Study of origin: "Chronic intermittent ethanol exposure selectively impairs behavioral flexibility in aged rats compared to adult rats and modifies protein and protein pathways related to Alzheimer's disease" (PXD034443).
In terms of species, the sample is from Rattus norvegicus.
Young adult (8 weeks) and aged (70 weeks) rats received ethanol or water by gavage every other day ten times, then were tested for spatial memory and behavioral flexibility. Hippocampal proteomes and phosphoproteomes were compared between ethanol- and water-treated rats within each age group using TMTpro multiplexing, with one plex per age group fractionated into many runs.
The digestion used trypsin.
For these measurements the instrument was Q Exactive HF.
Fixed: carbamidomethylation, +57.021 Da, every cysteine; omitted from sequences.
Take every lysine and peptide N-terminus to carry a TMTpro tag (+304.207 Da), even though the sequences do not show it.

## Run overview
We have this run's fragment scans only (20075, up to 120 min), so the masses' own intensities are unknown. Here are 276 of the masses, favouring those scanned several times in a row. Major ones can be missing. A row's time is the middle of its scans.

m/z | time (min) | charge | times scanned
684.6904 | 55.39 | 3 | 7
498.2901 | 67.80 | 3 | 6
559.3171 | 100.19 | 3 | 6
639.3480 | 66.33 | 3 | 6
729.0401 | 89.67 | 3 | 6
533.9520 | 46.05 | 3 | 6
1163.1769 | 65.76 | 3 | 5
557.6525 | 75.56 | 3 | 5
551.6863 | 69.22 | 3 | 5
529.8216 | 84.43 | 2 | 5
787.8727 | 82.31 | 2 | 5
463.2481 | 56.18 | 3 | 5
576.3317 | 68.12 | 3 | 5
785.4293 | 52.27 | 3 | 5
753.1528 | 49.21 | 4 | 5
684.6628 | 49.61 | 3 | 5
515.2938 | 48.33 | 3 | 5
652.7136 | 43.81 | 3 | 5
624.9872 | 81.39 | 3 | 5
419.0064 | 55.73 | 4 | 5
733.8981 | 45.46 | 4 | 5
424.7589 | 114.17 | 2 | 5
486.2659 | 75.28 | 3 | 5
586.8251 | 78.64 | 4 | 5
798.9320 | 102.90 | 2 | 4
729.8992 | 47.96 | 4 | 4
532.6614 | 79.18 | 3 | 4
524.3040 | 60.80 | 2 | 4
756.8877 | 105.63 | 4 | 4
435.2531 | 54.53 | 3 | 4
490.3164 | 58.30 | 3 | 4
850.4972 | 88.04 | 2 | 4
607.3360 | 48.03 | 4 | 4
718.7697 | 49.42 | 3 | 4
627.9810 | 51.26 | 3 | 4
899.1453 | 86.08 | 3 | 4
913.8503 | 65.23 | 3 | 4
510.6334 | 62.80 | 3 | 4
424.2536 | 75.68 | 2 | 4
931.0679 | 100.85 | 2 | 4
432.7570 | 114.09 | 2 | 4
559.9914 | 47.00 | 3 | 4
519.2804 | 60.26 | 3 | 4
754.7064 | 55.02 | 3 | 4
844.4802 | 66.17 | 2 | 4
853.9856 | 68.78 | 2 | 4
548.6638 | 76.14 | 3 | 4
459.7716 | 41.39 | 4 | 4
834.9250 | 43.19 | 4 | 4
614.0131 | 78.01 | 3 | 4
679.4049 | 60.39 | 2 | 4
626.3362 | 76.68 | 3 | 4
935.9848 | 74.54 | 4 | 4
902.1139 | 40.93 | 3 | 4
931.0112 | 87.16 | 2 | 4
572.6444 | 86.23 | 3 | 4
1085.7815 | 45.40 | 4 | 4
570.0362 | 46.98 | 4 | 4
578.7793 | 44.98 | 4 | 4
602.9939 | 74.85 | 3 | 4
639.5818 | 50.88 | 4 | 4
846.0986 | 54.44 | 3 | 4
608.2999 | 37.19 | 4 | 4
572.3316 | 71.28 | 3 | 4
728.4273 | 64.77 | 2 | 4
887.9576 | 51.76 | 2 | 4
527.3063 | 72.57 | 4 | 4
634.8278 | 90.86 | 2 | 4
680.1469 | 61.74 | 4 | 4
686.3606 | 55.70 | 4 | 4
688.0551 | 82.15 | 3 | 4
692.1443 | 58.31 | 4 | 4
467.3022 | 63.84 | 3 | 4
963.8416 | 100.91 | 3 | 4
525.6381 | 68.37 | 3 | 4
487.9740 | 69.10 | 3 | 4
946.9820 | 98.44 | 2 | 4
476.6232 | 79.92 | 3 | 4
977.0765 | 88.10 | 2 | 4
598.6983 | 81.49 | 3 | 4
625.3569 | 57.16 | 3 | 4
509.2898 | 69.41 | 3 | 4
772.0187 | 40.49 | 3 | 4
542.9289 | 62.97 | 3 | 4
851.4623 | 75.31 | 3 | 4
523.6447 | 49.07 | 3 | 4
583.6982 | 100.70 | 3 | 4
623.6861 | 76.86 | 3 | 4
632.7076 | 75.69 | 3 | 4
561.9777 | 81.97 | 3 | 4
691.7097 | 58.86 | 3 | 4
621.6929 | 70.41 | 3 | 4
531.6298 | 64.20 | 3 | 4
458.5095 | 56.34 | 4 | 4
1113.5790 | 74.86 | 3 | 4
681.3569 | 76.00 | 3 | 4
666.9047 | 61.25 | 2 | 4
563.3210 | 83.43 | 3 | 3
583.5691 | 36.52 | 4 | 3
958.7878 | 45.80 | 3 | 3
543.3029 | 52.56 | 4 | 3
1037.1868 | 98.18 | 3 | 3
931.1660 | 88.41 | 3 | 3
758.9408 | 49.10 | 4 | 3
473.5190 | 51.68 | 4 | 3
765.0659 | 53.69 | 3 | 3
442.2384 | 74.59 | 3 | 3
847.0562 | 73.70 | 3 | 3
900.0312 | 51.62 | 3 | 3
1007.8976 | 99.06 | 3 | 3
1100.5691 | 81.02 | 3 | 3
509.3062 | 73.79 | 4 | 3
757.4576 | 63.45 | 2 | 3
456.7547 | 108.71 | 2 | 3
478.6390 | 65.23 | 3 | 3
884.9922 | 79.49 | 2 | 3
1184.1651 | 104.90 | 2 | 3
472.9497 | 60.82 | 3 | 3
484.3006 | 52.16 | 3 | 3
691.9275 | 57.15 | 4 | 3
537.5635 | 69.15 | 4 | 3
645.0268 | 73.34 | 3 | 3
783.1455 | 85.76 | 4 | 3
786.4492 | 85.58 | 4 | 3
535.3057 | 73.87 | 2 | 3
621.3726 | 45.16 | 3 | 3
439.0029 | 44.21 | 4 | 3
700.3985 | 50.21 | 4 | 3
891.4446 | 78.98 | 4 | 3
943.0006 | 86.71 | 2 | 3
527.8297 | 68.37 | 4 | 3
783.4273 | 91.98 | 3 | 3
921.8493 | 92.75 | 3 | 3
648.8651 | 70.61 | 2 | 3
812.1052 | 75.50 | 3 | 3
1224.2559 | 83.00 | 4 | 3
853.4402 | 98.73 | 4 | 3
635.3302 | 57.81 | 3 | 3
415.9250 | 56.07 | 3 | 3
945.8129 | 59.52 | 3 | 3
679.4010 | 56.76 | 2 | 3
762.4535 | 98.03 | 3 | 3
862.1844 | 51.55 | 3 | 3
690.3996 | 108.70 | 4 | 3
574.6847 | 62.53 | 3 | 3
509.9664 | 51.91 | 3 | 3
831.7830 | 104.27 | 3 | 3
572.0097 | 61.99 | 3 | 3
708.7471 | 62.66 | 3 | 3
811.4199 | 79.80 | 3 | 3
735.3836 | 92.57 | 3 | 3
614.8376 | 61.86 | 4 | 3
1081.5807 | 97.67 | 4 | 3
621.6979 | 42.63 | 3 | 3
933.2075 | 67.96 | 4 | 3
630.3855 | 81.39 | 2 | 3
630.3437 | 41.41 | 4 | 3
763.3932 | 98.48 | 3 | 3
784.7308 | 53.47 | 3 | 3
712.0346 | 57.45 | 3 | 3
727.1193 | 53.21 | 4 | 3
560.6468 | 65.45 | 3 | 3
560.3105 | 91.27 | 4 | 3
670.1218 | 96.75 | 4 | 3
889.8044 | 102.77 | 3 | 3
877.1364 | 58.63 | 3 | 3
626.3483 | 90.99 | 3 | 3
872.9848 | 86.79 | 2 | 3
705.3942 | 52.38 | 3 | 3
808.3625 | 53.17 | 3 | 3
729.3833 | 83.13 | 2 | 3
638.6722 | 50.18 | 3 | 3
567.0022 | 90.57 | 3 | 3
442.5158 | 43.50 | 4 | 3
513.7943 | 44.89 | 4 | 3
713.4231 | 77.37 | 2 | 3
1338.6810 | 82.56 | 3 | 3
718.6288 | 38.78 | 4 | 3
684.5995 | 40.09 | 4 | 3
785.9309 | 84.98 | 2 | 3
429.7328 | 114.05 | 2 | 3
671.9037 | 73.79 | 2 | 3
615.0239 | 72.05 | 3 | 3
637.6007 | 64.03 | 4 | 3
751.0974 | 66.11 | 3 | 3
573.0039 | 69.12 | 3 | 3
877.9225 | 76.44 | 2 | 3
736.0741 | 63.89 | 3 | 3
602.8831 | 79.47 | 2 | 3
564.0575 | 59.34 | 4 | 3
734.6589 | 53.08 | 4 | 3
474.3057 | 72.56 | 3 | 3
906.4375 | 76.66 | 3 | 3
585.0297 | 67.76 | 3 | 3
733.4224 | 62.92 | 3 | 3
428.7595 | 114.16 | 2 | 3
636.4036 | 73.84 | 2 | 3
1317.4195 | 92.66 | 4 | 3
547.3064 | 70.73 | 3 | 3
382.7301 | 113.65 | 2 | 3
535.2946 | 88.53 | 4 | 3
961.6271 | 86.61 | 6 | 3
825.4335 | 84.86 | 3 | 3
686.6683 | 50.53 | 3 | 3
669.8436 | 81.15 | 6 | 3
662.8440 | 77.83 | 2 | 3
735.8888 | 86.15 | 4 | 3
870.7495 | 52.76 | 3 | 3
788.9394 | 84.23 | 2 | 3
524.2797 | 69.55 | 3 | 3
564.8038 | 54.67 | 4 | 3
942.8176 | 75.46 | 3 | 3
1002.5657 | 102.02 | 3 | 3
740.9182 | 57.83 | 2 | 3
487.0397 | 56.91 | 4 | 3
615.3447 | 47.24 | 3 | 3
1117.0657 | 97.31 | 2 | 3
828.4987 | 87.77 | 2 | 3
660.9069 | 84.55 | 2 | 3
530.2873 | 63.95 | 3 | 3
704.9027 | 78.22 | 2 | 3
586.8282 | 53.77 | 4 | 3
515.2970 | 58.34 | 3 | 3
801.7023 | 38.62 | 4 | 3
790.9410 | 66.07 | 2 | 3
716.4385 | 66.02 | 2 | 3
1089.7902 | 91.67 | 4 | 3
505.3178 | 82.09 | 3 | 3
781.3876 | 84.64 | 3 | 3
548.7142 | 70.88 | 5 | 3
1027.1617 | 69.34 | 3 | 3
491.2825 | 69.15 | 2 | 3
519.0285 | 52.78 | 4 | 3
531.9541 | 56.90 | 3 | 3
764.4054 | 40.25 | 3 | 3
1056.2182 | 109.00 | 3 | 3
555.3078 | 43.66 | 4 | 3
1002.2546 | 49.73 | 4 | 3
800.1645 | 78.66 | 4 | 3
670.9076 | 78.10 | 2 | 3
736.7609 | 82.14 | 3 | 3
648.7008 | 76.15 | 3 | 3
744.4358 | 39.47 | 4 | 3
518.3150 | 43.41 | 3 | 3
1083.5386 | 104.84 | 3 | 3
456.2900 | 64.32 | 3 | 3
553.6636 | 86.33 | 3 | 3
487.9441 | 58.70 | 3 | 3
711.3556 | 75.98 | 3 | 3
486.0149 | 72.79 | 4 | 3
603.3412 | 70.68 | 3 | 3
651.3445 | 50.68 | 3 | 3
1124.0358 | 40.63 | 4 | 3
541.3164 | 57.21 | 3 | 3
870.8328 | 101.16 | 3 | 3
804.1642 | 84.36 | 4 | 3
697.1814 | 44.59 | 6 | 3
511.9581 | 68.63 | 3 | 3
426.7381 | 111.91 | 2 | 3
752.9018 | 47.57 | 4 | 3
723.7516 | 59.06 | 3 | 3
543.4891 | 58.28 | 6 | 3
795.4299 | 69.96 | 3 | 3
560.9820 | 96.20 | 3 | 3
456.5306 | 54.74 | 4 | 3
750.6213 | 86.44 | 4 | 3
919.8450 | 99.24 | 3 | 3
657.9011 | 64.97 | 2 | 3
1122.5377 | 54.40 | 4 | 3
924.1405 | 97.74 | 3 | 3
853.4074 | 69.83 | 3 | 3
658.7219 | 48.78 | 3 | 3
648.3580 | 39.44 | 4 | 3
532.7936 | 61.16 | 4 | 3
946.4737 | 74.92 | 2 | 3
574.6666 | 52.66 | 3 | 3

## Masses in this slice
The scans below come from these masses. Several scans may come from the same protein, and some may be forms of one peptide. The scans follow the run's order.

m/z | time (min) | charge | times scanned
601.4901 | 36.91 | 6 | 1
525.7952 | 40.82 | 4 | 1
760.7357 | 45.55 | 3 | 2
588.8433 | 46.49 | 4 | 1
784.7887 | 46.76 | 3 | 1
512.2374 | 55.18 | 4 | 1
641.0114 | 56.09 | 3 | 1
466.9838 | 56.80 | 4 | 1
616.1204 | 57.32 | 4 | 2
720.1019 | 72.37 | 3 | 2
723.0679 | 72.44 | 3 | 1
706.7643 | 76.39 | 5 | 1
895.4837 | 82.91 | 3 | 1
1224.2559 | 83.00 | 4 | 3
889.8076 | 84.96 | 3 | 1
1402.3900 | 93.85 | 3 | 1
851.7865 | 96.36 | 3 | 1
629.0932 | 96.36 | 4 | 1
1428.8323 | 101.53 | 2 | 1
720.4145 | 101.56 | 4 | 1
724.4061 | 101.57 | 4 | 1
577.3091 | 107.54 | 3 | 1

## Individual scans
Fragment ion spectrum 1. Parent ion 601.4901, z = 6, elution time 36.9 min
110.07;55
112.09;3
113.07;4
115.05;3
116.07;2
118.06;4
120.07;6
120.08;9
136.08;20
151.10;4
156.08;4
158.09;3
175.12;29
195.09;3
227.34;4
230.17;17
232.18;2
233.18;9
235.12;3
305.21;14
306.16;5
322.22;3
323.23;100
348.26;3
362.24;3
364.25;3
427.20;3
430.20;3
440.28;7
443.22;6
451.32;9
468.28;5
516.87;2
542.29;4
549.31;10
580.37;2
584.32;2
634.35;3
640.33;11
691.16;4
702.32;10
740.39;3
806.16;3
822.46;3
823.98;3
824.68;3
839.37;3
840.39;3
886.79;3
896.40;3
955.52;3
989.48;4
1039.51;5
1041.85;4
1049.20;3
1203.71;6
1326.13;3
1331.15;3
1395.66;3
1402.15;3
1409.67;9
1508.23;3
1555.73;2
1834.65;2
Ranking: not identified

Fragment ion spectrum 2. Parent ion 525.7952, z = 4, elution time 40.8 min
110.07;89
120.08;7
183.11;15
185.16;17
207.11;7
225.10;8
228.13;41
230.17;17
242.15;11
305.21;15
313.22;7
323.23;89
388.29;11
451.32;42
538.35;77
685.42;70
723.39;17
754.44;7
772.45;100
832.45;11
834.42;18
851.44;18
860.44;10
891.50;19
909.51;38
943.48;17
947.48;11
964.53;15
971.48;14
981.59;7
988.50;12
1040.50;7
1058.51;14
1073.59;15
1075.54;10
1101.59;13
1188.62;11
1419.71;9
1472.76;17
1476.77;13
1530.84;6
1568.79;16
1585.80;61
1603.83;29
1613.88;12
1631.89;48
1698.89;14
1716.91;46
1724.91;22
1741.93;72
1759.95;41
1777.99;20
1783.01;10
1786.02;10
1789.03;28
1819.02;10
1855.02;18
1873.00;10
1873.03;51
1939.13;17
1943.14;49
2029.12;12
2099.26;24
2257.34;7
Ranking: {"AGVIQTSTEHSFSK": 0.99}
Matched peaks: 451.32 y1 | 538.35 y2 | 685.42 y3 | 772.45 y4 | 909.51 y5 | 1724.91 y13 | 754.44 y4-H2O | 891.50 y5-H2O | 110.07 imm. H | 120.08 imm. F | 305.21 cleaved tag

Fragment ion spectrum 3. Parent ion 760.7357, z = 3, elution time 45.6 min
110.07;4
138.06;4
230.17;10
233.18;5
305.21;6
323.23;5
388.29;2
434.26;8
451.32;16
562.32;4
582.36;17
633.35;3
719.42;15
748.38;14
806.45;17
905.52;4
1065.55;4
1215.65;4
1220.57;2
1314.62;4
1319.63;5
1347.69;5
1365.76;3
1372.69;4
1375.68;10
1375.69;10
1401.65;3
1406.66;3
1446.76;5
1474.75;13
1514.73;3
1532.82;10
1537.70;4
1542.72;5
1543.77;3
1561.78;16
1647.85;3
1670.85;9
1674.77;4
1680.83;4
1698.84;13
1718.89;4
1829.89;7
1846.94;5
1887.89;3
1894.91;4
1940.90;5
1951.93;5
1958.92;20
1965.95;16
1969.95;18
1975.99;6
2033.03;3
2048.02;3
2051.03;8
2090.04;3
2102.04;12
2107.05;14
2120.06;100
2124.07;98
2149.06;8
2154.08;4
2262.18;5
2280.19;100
Ranking: not identified

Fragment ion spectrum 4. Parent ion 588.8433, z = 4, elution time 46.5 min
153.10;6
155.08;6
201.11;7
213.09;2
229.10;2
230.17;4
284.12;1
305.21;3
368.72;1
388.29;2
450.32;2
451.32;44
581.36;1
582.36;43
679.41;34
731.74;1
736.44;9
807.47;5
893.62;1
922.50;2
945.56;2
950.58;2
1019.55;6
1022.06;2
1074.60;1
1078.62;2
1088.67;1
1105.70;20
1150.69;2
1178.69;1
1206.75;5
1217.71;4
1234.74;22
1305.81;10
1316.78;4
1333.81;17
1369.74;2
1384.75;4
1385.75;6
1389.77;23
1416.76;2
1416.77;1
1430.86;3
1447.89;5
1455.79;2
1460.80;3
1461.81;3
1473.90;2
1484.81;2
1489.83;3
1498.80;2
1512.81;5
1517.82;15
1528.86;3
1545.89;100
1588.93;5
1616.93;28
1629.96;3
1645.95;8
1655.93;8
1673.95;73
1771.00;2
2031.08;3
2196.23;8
Ranking: {"KRPDEVPDAGPMK": 0.99}
Matched peaks: 451.32 y1 | 582.36 y2 | 679.41 y3 | 736.44 y4 | 368.72 y4²⁺ | 807.47 y5 | 922.50 y6 | 1019.55 y7 | 893.62 b2 | 1105.70 b4 | 1234.74 b5 | 1333.81 b6 | 1430.86 b7 | 1545.89 b8 | 1616.93 b9 | 1673.95 b10 | 1771.00 b11 | 1088.67 b4-NH3 | 1217.71 b5-NH3 | 1316.78 b6-NH3 | 1528.86 b8-NH3 | 1655.93 b10-H2O | 1206.75 a5 | 1305.81 a6 | 1588.93 a9 | 1645.95 a10 | 155.08 internal GP | 201.11 internal PM-CO | 213.09 internal PD | 229.10 internal PM | 284.12 internal PDA | 305.21 cleaved tag

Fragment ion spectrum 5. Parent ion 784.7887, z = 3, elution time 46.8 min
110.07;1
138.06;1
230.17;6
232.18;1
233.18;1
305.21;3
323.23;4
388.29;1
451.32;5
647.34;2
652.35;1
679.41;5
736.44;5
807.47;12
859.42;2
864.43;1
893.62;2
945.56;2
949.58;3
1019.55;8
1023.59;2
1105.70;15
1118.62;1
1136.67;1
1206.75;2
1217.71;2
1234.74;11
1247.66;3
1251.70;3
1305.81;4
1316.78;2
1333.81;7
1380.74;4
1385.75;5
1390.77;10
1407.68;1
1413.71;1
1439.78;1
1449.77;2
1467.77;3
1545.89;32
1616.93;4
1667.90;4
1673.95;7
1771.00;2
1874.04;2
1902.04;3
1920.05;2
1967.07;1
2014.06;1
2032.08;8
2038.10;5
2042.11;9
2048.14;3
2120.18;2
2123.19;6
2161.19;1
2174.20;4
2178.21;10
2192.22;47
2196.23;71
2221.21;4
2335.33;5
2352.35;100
The same neutral mass as scan 4, in a different charge state and at about the same time. The peaks in common include that scan's b9, b10, b11, y1, y3, y4, y5 and y7.
Ranking: {"KRPDEVPDAGPMK": 0.99}
Matched peaks: 451.32 y1 | 679.41 y3 | 736.44 y4 | 807.47 y5 | 1019.55 y7 | 1118.62 y8 | 1247.66 y9 | 893.62 b2 | 1105.70 b4 | 1234.74 b5 | 1333.81 b6 | 1545.89 b8 | 1616.93 b9 | 1673.95 b10 | 1771.00 b11 | 1902.04 b12 | 1217.71 b5-NH3 | 1316.78 b6-NH3 | 1206.75 a5 | 1305.81 a6 | 1874.04 a12 | 2352.35 precursor | 305.21 cleaved tag

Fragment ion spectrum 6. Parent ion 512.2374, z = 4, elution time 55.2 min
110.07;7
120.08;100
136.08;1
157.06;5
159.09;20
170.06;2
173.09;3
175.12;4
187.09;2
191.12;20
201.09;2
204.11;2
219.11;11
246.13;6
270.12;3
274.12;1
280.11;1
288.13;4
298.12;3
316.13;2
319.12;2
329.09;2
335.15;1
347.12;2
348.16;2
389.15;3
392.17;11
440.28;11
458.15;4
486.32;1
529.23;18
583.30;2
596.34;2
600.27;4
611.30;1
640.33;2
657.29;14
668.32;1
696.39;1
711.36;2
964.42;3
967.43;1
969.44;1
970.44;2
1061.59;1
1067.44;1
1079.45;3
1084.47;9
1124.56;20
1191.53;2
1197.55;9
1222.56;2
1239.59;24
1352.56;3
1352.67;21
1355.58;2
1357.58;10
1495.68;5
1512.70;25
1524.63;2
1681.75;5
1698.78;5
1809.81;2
Ranking: {"FAEWCLDYGAHGCR": 0.99}
Matched peaks: 175.12 y1 | 335.15 y2 | 392.17 y3 | 529.23 y4 | 600.27 y5 | 657.29 y6 | 274.12 y7³⁺ | 173.09 internal AE-CO | 201.09 internal AE | 288.13 internal EW-CO | 298.12 internal EW-H2O | 316.13 internal EW | 319.12 internal WC-CO | 347.12 internal WC | 389.15 internal CLD | 110.07 imm. H | 120.08 imm. F | 136.08 imm. Y | 159.09 imm. W

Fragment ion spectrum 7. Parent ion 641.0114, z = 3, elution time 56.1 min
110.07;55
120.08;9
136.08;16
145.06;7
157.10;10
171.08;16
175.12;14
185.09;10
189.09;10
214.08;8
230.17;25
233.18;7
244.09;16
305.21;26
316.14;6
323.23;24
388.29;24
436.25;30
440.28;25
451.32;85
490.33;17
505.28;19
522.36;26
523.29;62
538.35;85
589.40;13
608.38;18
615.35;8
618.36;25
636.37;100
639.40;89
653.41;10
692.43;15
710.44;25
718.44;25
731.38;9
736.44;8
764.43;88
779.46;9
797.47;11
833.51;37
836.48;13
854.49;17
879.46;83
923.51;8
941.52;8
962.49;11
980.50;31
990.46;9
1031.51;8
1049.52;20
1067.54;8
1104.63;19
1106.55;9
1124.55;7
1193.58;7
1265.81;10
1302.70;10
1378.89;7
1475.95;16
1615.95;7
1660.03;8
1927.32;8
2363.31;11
Ranking: {"MSLQDTSGSATSK": 0.99}
Matched peaks: 451.32 y1 | 538.35 y2 | 639.40 y3 | 710.44 y4 | 797.47 y5 | 854.49 y6 | 941.52 y7 | 436.25 b1 | 523.29 b2 | 636.37 b3 | 764.43 b4 | 879.46 b5 | 980.50 b6 | 1067.54 b7 | 1124.55 b8 | 692.43 y4-H2O | 779.46 y5-H2O | 836.48 y6-H2O | 923.51 y7-H2O | 505.28 b2-H2O | 618.36 b3-H2O | 962.49 b6-H2O | 1049.52 b7-H2O | 1106.55 b8-H2O | 1193.58 b9-H2O | 608.38 a3 | 145.06 internal SG | 171.08 internal TS-H2O | 189.09 internal TS | 244.09 internal QD | 305.21 cleaved tag

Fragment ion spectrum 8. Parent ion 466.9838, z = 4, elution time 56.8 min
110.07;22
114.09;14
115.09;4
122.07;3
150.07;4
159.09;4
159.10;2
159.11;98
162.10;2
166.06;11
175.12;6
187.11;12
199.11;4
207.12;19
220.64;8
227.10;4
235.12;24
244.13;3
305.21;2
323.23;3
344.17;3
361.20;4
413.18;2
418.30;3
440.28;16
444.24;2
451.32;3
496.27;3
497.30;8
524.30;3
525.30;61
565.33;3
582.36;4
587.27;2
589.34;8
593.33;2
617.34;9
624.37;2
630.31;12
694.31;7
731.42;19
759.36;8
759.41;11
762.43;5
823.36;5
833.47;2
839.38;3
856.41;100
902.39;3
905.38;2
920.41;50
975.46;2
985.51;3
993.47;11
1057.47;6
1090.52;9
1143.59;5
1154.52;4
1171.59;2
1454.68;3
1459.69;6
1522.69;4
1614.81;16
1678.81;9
Ranking: {"SVGYPHPEWM[+15.9949]WR": 0.99}
Matched peaks: 175.12 y1 | 361.20 y2 | 694.31 y4 | 823.36 y5 | 920.41 y6 | 1057.47 y7 | 1154.52 y8 | 344.17 y2-NH3 | 444.24 y3-CH4SO | 630.31 y4-CH4SO | 759.36 y5-CH4SO | 856.41 y6-CH4SO | 902.39 y6-H2O | 993.47 y7-CH4SO | 1090.52 y8-CH4SO | 110.07 imm. H | 159.09 imm. W | 305.21 cleaved tag

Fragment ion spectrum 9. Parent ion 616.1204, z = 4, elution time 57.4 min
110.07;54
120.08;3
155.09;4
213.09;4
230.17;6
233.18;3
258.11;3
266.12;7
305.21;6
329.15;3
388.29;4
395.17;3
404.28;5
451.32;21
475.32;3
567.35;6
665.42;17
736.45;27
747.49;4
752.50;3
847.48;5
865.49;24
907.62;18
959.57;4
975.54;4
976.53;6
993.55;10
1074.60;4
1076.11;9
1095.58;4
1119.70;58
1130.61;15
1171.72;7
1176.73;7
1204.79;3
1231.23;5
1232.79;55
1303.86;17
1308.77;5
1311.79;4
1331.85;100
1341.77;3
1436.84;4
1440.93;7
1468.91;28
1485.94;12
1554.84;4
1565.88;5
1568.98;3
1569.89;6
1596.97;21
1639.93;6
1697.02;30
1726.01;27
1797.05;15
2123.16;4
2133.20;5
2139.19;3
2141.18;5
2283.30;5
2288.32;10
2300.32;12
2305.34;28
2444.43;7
Ranking: {"VAKPDLVHQEAVDK": 0.99}
Matched peaks: 451.32 y1 | 665.42 y3 | 736.45 y4 | 865.49 y5 | 993.55 y6 | 1130.61 y7 | 1554.84 y11 | 404.28 b1 | 475.32 b2 | 907.62 b3 | 1119.70 b5 | 1232.79 b6 | 1331.85 b7 | 1468.91 b8 | 1596.97 b9 | 1726.01 b10 | 1797.05 b11 | 847.48 y5-H2O | 975.54 y6-H2O | 976.53 y6-NH3 | 1204.79 a6 | 1303.86 a7 | 1440.93 a8 | 1568.98 a9 | 1231.23 precursor²⁺ | 213.09 internal PD | 258.11 internal QE | 266.12 internal HQ | 329.15 internal QEA | 395.17 internal HQE | 110.07 imm. H | 305.21 cleaved tag

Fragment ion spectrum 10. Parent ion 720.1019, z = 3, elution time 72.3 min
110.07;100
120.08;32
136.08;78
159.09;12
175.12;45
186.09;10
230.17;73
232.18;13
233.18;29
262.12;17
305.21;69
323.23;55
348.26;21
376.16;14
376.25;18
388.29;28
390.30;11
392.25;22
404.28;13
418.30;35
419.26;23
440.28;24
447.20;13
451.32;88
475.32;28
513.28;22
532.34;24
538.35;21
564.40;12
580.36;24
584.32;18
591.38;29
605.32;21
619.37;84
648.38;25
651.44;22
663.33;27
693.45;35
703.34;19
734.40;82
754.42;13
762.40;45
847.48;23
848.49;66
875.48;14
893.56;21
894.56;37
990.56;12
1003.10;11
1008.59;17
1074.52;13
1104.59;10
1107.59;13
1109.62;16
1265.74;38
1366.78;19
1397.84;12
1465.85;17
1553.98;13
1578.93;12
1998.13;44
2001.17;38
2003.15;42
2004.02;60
Ranking: {"ANDKLDTVLEK": 0.99}
Matched peaks: 451.32 y1 | 580.36 y2 | 693.45 y3 | 893.56 y5 | 1008.59 y6 | 1553.98 y8 | 376.25 b1 | 605.32 b3 | 1265.74 b6 | 1366.78 b7 | 1465.85 b8 | 1578.93 b9 | 348.26 a1 | 305.21 cleaved tag

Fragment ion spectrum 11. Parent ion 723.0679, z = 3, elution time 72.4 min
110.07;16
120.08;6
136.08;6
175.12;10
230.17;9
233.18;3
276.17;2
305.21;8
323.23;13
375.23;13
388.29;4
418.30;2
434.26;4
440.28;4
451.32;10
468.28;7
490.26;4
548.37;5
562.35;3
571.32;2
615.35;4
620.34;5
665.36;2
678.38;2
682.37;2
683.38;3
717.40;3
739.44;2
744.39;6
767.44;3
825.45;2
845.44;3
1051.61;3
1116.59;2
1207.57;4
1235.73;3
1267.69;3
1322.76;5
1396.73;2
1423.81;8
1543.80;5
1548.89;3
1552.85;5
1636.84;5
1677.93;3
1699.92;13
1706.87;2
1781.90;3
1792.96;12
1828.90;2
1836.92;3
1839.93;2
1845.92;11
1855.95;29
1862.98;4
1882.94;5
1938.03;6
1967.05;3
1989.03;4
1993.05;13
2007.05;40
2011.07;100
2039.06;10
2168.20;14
Ranking: {"YFETSALKEDVTR": 0.99}
Matched peaks: 175.12 y1 | 276.17 y2 | 375.23 y3 | 490.26 y4 | 1051.61 y6 | 1235.73 y8 | 1322.76 y9 | 1423.81 y10 | 1552.85 y11 | 1699.92 y12 | 468.28 b1 | 615.35 b2 | 744.39 b3 | 845.44 b4 | 1116.59 b7 | 1548.89 b8 | 1677.93 b9 | 1792.96 b10 | 440.28 a1 | 120.08 imm. F | 136.08 imm. Y | 305.21 cleaved tag

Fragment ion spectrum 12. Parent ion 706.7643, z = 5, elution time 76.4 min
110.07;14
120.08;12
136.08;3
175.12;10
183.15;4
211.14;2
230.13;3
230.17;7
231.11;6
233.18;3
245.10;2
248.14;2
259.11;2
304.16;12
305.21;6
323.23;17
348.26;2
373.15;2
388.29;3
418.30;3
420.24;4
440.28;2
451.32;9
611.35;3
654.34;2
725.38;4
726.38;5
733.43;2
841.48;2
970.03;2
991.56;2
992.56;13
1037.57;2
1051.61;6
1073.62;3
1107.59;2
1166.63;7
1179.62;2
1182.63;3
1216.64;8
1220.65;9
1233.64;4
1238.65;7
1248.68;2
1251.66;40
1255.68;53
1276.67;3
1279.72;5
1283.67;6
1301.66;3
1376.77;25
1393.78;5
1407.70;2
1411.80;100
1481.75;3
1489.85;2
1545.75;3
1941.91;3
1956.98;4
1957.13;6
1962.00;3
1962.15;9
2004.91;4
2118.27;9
Ranking: {"QFDSPM[+15.9949]PSPFHGGSFTLPLDTVKDER": 0.90}
Matched peaks: 175.12 y1 | 304.16 y2 | 1051.61 y6 | 1166.63 y7 | 1279.72 y8 | 1376.77 y9 | 1489.85 y10 | 970.03 y15²⁺ | 110.07 imm. H | 120.08 imm. F | 305.21 cleaved tag

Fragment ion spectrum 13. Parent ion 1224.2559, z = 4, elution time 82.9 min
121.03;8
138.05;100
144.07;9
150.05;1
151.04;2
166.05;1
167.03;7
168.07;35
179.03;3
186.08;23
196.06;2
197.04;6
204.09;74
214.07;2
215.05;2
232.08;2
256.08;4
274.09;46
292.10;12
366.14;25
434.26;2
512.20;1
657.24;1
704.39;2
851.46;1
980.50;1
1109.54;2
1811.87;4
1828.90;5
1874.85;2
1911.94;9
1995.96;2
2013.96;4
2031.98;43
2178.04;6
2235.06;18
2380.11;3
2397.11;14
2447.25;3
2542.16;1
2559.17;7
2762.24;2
Ranking: {"ENGVFEEISNSSGR with an N-glycan of about 3065 Da, composition not settled": 0.90}
Matched peaks: 434.26 b1 | 704.39 b4 | 851.46 b5 | 980.50 b6 | 1109.54 b7 | 138.05 oxonium HexNAc fragment | 144.07 oxonium HexNAc fragment | 168.07 oxonium HexNAc-2H2O | 186.08 oxonium HexNAc-H2O | 204.09 oxonium HexNAc | 274.09 oxonium NeuAc-H2O | 292.10 oxonium NeuAc | 366.14 oxonium HexHexNAc | 512.20 oxonium HexHexNAcFuc | 657.24 oxonium HexHexNAcNeuAc | 1828.90 Y0 | 2031.98 Y1 | 2178.04 Y1+Fuc | 2235.06 Y2 | 2397.11 Y3 | 2559.17 Y4

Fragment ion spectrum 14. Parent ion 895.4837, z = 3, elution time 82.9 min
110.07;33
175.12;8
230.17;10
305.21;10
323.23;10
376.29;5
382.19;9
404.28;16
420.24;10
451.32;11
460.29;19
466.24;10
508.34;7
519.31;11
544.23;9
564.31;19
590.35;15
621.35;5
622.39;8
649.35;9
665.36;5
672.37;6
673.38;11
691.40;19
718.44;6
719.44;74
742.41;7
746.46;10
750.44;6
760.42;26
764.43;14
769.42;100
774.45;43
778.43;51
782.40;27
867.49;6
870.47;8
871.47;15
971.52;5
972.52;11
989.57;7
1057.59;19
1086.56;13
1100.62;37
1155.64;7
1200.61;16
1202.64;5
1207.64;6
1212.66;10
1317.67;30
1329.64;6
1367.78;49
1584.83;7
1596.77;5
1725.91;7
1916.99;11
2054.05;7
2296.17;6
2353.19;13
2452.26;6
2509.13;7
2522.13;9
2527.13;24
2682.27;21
Ranking: {"VCPLPTTEDPGLPFHPNGK": 0.99}
Matched peaks: 451.32 y1 | 508.34 y2 | 622.39 y3 | 719.44 y4 | 1100.62 y7 | 1367.78 y10 | 404.28 b1 | 564.31 b2 | 774.45 b4 | 1202.64 b8 | 1317.67 b9 | 1584.83 b12 | 420.24 y5-NH3²⁺ | 376.29 a1 | 746.46 a4 | 382.19 internal PFH | 544.23 internal PTTED | 649.35 internal PGLPFH | 110.07 imm. H | 305.21 cleaved tag

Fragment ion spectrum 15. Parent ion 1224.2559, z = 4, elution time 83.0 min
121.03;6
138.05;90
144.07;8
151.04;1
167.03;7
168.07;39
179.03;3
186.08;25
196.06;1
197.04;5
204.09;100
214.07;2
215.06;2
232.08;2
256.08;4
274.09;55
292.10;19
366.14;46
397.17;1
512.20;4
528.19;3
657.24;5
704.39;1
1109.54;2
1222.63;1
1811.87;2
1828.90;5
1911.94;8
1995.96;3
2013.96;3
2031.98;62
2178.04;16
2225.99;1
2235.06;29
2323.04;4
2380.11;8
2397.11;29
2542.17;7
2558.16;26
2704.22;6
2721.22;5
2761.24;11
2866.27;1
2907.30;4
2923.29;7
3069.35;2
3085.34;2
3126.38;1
Ranking: {"ENGVFEEISNSSGR carrying about 3065 Da of N-glycan of unsettled composition": 0.90}
Matched peaks: 704.39 b4 | 1109.54 b7 | 1222.63 b8 | 138.05 oxonium HexNAc fragment | 144.07 oxonium HexNAc fragment | 168.07 oxonium HexNAc-2H2O | 186.08 oxonium HexNAc-H2O | 204.09 oxonium HexNAc | 274.09 oxonium NeuAc-H2O | 292.10 oxonium NeuAc | 366.14 oxonium HexHexNAc | 512.20 oxonium HexHexNAcFuc | 528.19 oxonium Hex2HexNAc | 657.24 oxonium HexHexNAcNeuAc | 1828.90 Y0 | 2031.98 Y1 | 2178.04 Y1+Fuc | 2235.06 Y2 | 2397.11 Y3 | 2721.22 Y5

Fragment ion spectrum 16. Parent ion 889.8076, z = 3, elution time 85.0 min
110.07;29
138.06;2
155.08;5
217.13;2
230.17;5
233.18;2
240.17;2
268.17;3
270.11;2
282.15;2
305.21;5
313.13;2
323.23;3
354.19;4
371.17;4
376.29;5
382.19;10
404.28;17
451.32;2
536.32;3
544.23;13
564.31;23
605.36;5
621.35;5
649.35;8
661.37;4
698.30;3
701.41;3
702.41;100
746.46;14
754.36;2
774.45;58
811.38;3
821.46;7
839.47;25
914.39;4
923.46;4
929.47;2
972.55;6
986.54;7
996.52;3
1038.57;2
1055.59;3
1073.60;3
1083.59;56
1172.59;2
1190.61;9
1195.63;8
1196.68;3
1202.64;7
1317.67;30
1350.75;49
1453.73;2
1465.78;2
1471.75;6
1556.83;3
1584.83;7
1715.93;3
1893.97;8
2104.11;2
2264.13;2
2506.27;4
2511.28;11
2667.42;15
Compared with scan 14, the neutral mass is about 17.03 Da lighter. Recurring here: scan 14's b1, b2, b4, b8, b9, b12 and y1. Shifted by that mass: that scan's y3 to 605.36, y4 to 702.41, y7 to 1083.59, y10 to 1350.75.
Ranking: {"VCPLPTTEDPGLPFHPN[-17.0265]GK": 0.75, "something unlisted": 0.25}
Matched peaks: 451.32 y1 | 605.36 y3 | 702.41 y4 | 839.47 y5 | 986.54 y6 | 1083.59 y7 | 1196.68 y8 | 1350.75 y10 | 1465.78 y11 | 1893.97 y15 | 2104.11 y17 | 2264.13 y18 | 404.28 b1 | 564.31 b2 | 661.37 b3 | 774.45 b4 | 972.55 b6 | 1073.60 b7 | 1202.64 b8 | 1317.67 b9 | 1471.75 b11 | 1584.83 b12 | 1055.59 b7-H2O | 1453.73 b11-H2O | 376.29 a1 | 536.32 a2 | 746.46 a4 | 1556.83 a12 | 2667.42 precursor | 155.08 internal PG | 268.17 internal PGL | 270.11 internal DPG | 371.17 internal CPL | 382.19 internal PFH | 544.23 internal PTTED | 649.35 internal PGLPFH | 110.07 imm. H | 305.21 cleaved tag

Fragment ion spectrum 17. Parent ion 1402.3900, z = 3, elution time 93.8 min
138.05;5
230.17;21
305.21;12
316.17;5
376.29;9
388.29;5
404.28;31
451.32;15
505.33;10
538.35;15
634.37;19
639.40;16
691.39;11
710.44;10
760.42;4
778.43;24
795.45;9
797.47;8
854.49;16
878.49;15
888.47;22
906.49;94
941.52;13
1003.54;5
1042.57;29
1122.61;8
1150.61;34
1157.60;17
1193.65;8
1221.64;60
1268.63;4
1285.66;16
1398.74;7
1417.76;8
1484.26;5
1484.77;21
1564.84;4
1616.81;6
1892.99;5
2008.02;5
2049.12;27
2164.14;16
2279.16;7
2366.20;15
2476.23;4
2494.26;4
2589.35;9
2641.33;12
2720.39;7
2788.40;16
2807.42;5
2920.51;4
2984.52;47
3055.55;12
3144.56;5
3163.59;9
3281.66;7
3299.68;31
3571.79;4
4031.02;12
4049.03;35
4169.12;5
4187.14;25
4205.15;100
Relative to scan 7, this peptide measures about 2284.14 Da heavier. Recurring here: scan 7's y1, y2, y3, y4, y5, y6 and y7. Shifted by that mass: that scan's b1 to 2720.39 (b19 here), b2 to 2807.42 (b20 here), b3 to 2920.51 (b21 here), b5 to 3163.59 (b23 here).
Ranking: {"VTEGSQPFAPVFFQSDDKMSLQDTSGSATSK": 0.99}
Matched peaks: 451.32 y1 | 538.35 y2 | 639.40 y3 | 710.44 y4 | 797.47 y5 | 854.49 y6 | 941.52 y7 | 1042.57 y8 | 1157.60 y9 | 1285.66 y10 | 1398.74 y11 | 1616.81 y13 | 2049.12 y14 | 2164.14 y15 | 2279.16 y16 | 2366.20 y17 | 2494.26 y18 | 2641.33 y19 | 2788.40 y20 | 2984.52 y22 | 3055.55 y23 | 3299.68 y25 | 3571.79 y28 | 404.28 b1 | 505.33 b2 | 634.37 b3 | 691.39 b4 | 778.43 b5 | 906.49 b6 | 1003.54 b7 | 1150.61 b8 | 1221.64 b9 | 1417.76 b11 | 1564.84 b12 | 2589.35 b18 | 2720.39 b19 | 2807.42 b20 | 2920.51 b21 | 3163.59 b23 | 1268.63 y10-NH3 | 2476.23 y18-H2O | 1484.26 y22-NH3²⁺ | 3281.66 y25-H2O | 760.42 b5-H2O | 888.47 b6-H2O | 376.29 a1 | 878.49 a6 | 1122.61 a8 | 1193.65 a9 | 4205.15 precursor | 316.17 internal PFA | 305.21 cleaved tag

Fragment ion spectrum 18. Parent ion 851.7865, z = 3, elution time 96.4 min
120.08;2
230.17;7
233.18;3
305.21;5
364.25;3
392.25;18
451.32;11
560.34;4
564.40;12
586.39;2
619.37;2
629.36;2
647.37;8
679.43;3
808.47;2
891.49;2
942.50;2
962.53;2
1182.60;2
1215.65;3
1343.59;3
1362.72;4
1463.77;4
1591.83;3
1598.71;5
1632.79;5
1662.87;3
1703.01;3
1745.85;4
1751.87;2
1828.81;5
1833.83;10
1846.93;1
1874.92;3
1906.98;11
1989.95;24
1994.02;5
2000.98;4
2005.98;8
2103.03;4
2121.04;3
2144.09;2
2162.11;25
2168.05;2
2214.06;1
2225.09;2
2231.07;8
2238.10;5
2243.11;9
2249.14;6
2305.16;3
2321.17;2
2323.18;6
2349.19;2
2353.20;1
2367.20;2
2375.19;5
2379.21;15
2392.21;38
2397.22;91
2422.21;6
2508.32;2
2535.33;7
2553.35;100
Ranking: not identified

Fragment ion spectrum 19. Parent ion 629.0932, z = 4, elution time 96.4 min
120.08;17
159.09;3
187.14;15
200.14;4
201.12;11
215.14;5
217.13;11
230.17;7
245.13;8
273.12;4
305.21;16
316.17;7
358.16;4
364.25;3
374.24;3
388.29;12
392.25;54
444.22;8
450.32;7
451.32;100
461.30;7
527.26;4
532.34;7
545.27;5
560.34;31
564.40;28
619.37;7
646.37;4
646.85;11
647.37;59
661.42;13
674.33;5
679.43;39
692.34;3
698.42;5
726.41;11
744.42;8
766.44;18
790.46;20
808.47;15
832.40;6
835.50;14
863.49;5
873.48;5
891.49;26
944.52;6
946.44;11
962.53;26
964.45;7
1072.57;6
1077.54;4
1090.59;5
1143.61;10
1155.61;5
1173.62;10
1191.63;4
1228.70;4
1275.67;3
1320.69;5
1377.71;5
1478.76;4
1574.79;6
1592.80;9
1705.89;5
Ranking: {"SPASPFAQT[-18.0106]FGTNLEDIK": 0.70, "SPASPFAQTFGT[-18.0106]NLEDIK": 0.15, "something unlisted": 0.15}
The fragments leave the site open.
Matched peaks, taking the likeliest candidate: 451.32 y1 | 564.40 y2 | 679.43 y3 | 808.47 y4 | 392.25 b1 | 560.34 b3 | 647.37 b4 | 744.42 b5 | 891.49 b6 | 962.53 b7 | 1090.59 b8 | 1173.62 b9 | 1320.69 b10 | 1377.71 b11 | 1478.76 b12 | 1592.80 b13 | 1705.89 b14 | 661.42 y3-H2O | 790.46 y4-H2O | 726.41 b5-H2O | 873.48 b6-H2O | 944.52 b7-H2O | 1072.57 b8-H2O | 1155.61 b9-H2O | 1574.79 b13-H2O | 364.25 a1 | 461.30 a2 | 532.34 a3 | 619.37 a4 | 863.49 a6 | 217.13 internal PF-CO | 245.13 internal PF | 273.12 internal GTN | 316.17 internal PFA | 358.16 internal LED | 444.22 internal PFAQ | 527.26 internal PFAQT[-18.0106] | 674.33 internal PFAQT[-18.0106]F | 120.08 imm. F | 305.21 cleaved tag

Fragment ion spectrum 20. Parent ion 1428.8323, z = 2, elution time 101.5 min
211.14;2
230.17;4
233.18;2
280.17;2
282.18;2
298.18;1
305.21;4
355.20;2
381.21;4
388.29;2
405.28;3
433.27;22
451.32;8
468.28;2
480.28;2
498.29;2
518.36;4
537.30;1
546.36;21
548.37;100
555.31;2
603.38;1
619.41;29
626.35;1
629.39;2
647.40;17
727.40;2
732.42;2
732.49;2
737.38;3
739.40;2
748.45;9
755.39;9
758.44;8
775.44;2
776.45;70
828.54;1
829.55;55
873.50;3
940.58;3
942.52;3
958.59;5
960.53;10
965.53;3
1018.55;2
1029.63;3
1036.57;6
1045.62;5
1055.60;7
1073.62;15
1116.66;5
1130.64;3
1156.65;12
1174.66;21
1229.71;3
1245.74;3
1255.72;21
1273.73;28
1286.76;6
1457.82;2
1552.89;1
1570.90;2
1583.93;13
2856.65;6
Ranking: {"QITEPSITVPSIGLSAEPLAPK": 0.99}
Matched peaks: 451.32 y1 | 548.37 y2 | 619.41 y3 | 732.49 y4 | 829.55 y5 | 958.59 y6 | 1029.63 y7 | 1116.66 y8 | 1286.76 y10 | 1583.93 y13 | 433.27 b1 | 546.36 b2 | 647.40 b3 | 776.45 b4 | 873.50 b5 | 960.53 b6 | 1073.62 b7 | 1174.66 b8 | 1273.73 b9 | 1457.82 b11 | 1570.90 b12 | 940.58 y6-H2O | 629.39 b3-H2O | 758.44 b4-H2O | 942.52 b6-H2O | 1055.60 b7-H2O | 1156.65 b8-H2O | 1255.72 b9-H2O | 1552.89 b12-H2O | 405.28 a1 | 518.36 a2 | 748.45 a4 | 1045.62 a7 | 1245.74 a9 | 2856.65 precursor | 211.14 internal PL | 280.17 internal PSI-H2O | 282.18 internal PLA | 298.18 internal PSI | 355.20 internal PSIG | 468.28 internal PSIGL | 498.29 internal PSITV | 555.31 internal PSIGLS | 305.21 cleaved tag

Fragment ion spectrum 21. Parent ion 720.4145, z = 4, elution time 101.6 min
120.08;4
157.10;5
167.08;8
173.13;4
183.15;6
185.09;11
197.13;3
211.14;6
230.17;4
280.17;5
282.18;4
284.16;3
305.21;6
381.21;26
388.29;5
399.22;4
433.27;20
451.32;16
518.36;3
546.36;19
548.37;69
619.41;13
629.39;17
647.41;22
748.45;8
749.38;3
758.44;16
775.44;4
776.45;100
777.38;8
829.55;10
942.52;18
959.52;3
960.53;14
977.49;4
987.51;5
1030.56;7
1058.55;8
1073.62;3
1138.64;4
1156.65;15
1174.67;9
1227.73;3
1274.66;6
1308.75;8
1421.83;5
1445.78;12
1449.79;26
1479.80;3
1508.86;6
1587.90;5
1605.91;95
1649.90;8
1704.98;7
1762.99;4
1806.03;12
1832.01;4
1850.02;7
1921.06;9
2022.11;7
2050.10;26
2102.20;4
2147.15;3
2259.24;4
Ranking: unassigned

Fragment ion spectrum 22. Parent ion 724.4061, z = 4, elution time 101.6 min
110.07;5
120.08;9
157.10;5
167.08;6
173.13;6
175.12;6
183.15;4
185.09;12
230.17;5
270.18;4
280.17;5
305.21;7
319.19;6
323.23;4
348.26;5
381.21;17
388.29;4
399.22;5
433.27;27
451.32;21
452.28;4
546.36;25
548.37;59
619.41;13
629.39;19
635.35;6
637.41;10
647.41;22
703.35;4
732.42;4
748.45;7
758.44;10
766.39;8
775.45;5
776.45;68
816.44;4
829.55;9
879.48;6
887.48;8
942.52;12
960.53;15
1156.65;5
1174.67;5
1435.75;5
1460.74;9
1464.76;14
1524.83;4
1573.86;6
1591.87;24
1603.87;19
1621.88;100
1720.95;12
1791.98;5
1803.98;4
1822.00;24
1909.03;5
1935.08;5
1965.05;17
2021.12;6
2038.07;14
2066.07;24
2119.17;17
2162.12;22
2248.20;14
Against scan 20, the neutral mass is about 37.95 Da heavier. Shared peaks include that scan's b3, b4, b6, b8, y1, y2, y3 and y5. Moved by the same mass: that scan's y13 to 1621.88.
Ranking: {"QITEPSITVPSIGLSAEPLAPK and a calcium ion in place of two protons (+37.947 Da), position not fixed by the fragments": 0.90}
Matched peaks: 451.32 y1 | 548.37 y2 | 619.41 y3 | 829.55 y5 | 1524.83 y12 | 1621.88 y13 | 1720.95 y14 | 1822.00 y15 | 1935.08 y16 | 2119.17 y18 | 2248.20 y19 | 433.27 b1 | 546.36 b2 | 647.41 b3 | 776.45 b4 | 960.53 b6 | 1174.67 b8 | 2066.07 b17 | 1603.87 y13-H2O | 1803.98 y15-H2O | 629.39 b3-H2O | 758.44 b4-H2O | 942.52 b6-H2O | 1156.65 b8-H2O | 748.45 a4 | 2038.07 a17 | 157.10 internal PS-CO | 167.08 internal PS-H2O | 185.09 internal PS | 399.22 internal PSIT | 305.21 cleaved tag

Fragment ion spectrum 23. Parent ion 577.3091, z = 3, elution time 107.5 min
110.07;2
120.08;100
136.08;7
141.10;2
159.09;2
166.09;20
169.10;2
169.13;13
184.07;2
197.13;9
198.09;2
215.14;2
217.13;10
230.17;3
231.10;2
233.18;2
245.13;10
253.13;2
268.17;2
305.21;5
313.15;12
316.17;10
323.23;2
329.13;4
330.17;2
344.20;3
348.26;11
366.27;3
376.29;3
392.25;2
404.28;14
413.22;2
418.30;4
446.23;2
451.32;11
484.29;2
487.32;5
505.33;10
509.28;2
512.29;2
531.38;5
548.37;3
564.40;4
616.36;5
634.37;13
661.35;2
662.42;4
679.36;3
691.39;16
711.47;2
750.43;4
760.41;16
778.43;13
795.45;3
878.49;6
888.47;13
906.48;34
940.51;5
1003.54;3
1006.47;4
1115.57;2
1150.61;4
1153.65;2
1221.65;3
Compared with scan 17, this peptide measures about 2475.24 Da lighter. Shared peaks include scan 17's b2, b3, b4, b5, b6, b7, b8 and b9. Moved by the same mass: that scan's y19 to 166.09 (y1 here), y20 to 313.15 (y2 here), y22 to 509.28 (y4 here).
Ranking: {"VTEGSQPFAPVFF": 0.99}
Matched peaks: 166.09 y1 | 313.15 y2 | 509.28 y4 | 404.28 b1 | 505.33 b2 | 634.37 b3 | 691.39 b4 | 778.43 b5 | 906.48 b6 | 1003.54 b7 | 1150.61 b8 | 1221.65 b9 | 487.32 b2-H2O | 616.36 b3-H2O | 760.41 b5-H2O | 888.47 b6-H2O | 376.29 a1 | 750.43 a5 | 878.49 a6 | 141.10 internal AP-CO | 169.10 internal AP | 169.13 internal PV-CO | 197.13 internal PV | 217.13 internal PF-CO | 231.10 internal TE | 245.13 internal PF | 268.17 internal APV | 316.17 internal PFA | 344.20 internal PVF | 413.22 internal PFAP | 512.29 internal PFAPV | 120.08 imm. F | 305.21 cleaved tag

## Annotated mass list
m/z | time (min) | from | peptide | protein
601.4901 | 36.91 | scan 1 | unlabelled | -
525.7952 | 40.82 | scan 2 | AGVIQTSTEHSFSK | a variant or close relative of Map2
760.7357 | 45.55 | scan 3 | unlabelled | -
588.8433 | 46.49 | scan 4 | KRPDEVPDAGPMK | Nptn
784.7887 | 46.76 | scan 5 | KRPDEVPDAGPMK | Nptn
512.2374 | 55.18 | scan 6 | FAEWCLDYGAHGCR | Lancl2
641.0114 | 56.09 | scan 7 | MSLQDTSGSATSK | Map2
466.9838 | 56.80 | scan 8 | SVGYPHPEWM[+15.9949]WR | Nptn
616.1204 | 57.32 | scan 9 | VAKPDLVHQEAVDK | Map2
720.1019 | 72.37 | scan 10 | ANDKLDTVLEK | Map2
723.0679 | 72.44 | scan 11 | YFETSALKEDVTR | Map2
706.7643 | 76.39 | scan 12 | QFDSPM[+15.9949]PSPFHGGSFTLPLDTVKDER | Map2
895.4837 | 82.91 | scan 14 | VCPLPTTEDPGLPFHPNGK | Lancl2
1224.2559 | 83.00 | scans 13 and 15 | ENGVFEEISNSSGR, glycosylated (about 3065 Da of glycan, composition uncertain) | Nptn
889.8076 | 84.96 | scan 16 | VCPLPTTEDPGLPFHPN[-17.0265]GK (uncertain) | Lancl2, if the peptide is right
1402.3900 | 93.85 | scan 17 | VTEGSQPFAPVFFQSDDKMSLQDTSGSATSK | Map2
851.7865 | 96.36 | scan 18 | unlabelled | -
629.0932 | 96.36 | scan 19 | SPASPFAQT[-18.0106]FGTNLEDIK (site uncertain) | Map2
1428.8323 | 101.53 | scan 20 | QITEPSITVPSIGLSAEPLAPK | Map2
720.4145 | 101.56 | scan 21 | unlabelled | -
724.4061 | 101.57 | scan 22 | QITEPSITVPSIGLSAEPLAPK + a calcium ion in place of two protons (+37.947 Da) (site open) | Map2
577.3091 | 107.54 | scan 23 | VTEGSQPFAPVFF | Map2

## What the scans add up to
- Scans 2, 7, 9, 10, 11, 12, 17, 19, 20, 22 and 23: 10 peptides of Microtubule-associated protein 2 (Map2, P15146) or of its close relatives.
- Scans 4, 5, 8, 13 and 15: 3 peptides of Neuroplastin (Nptn, P97546). These scans cover residues 260-271, 274-287 and 363-375 of its 393 residues.
- Scans 6 and 14: 2 peptides of LanC-like protein 2 (Lancl2, F7EU69). These scans cover residues 50-68 and 416-429 of its 470 residues. Scan 16 may belong here too.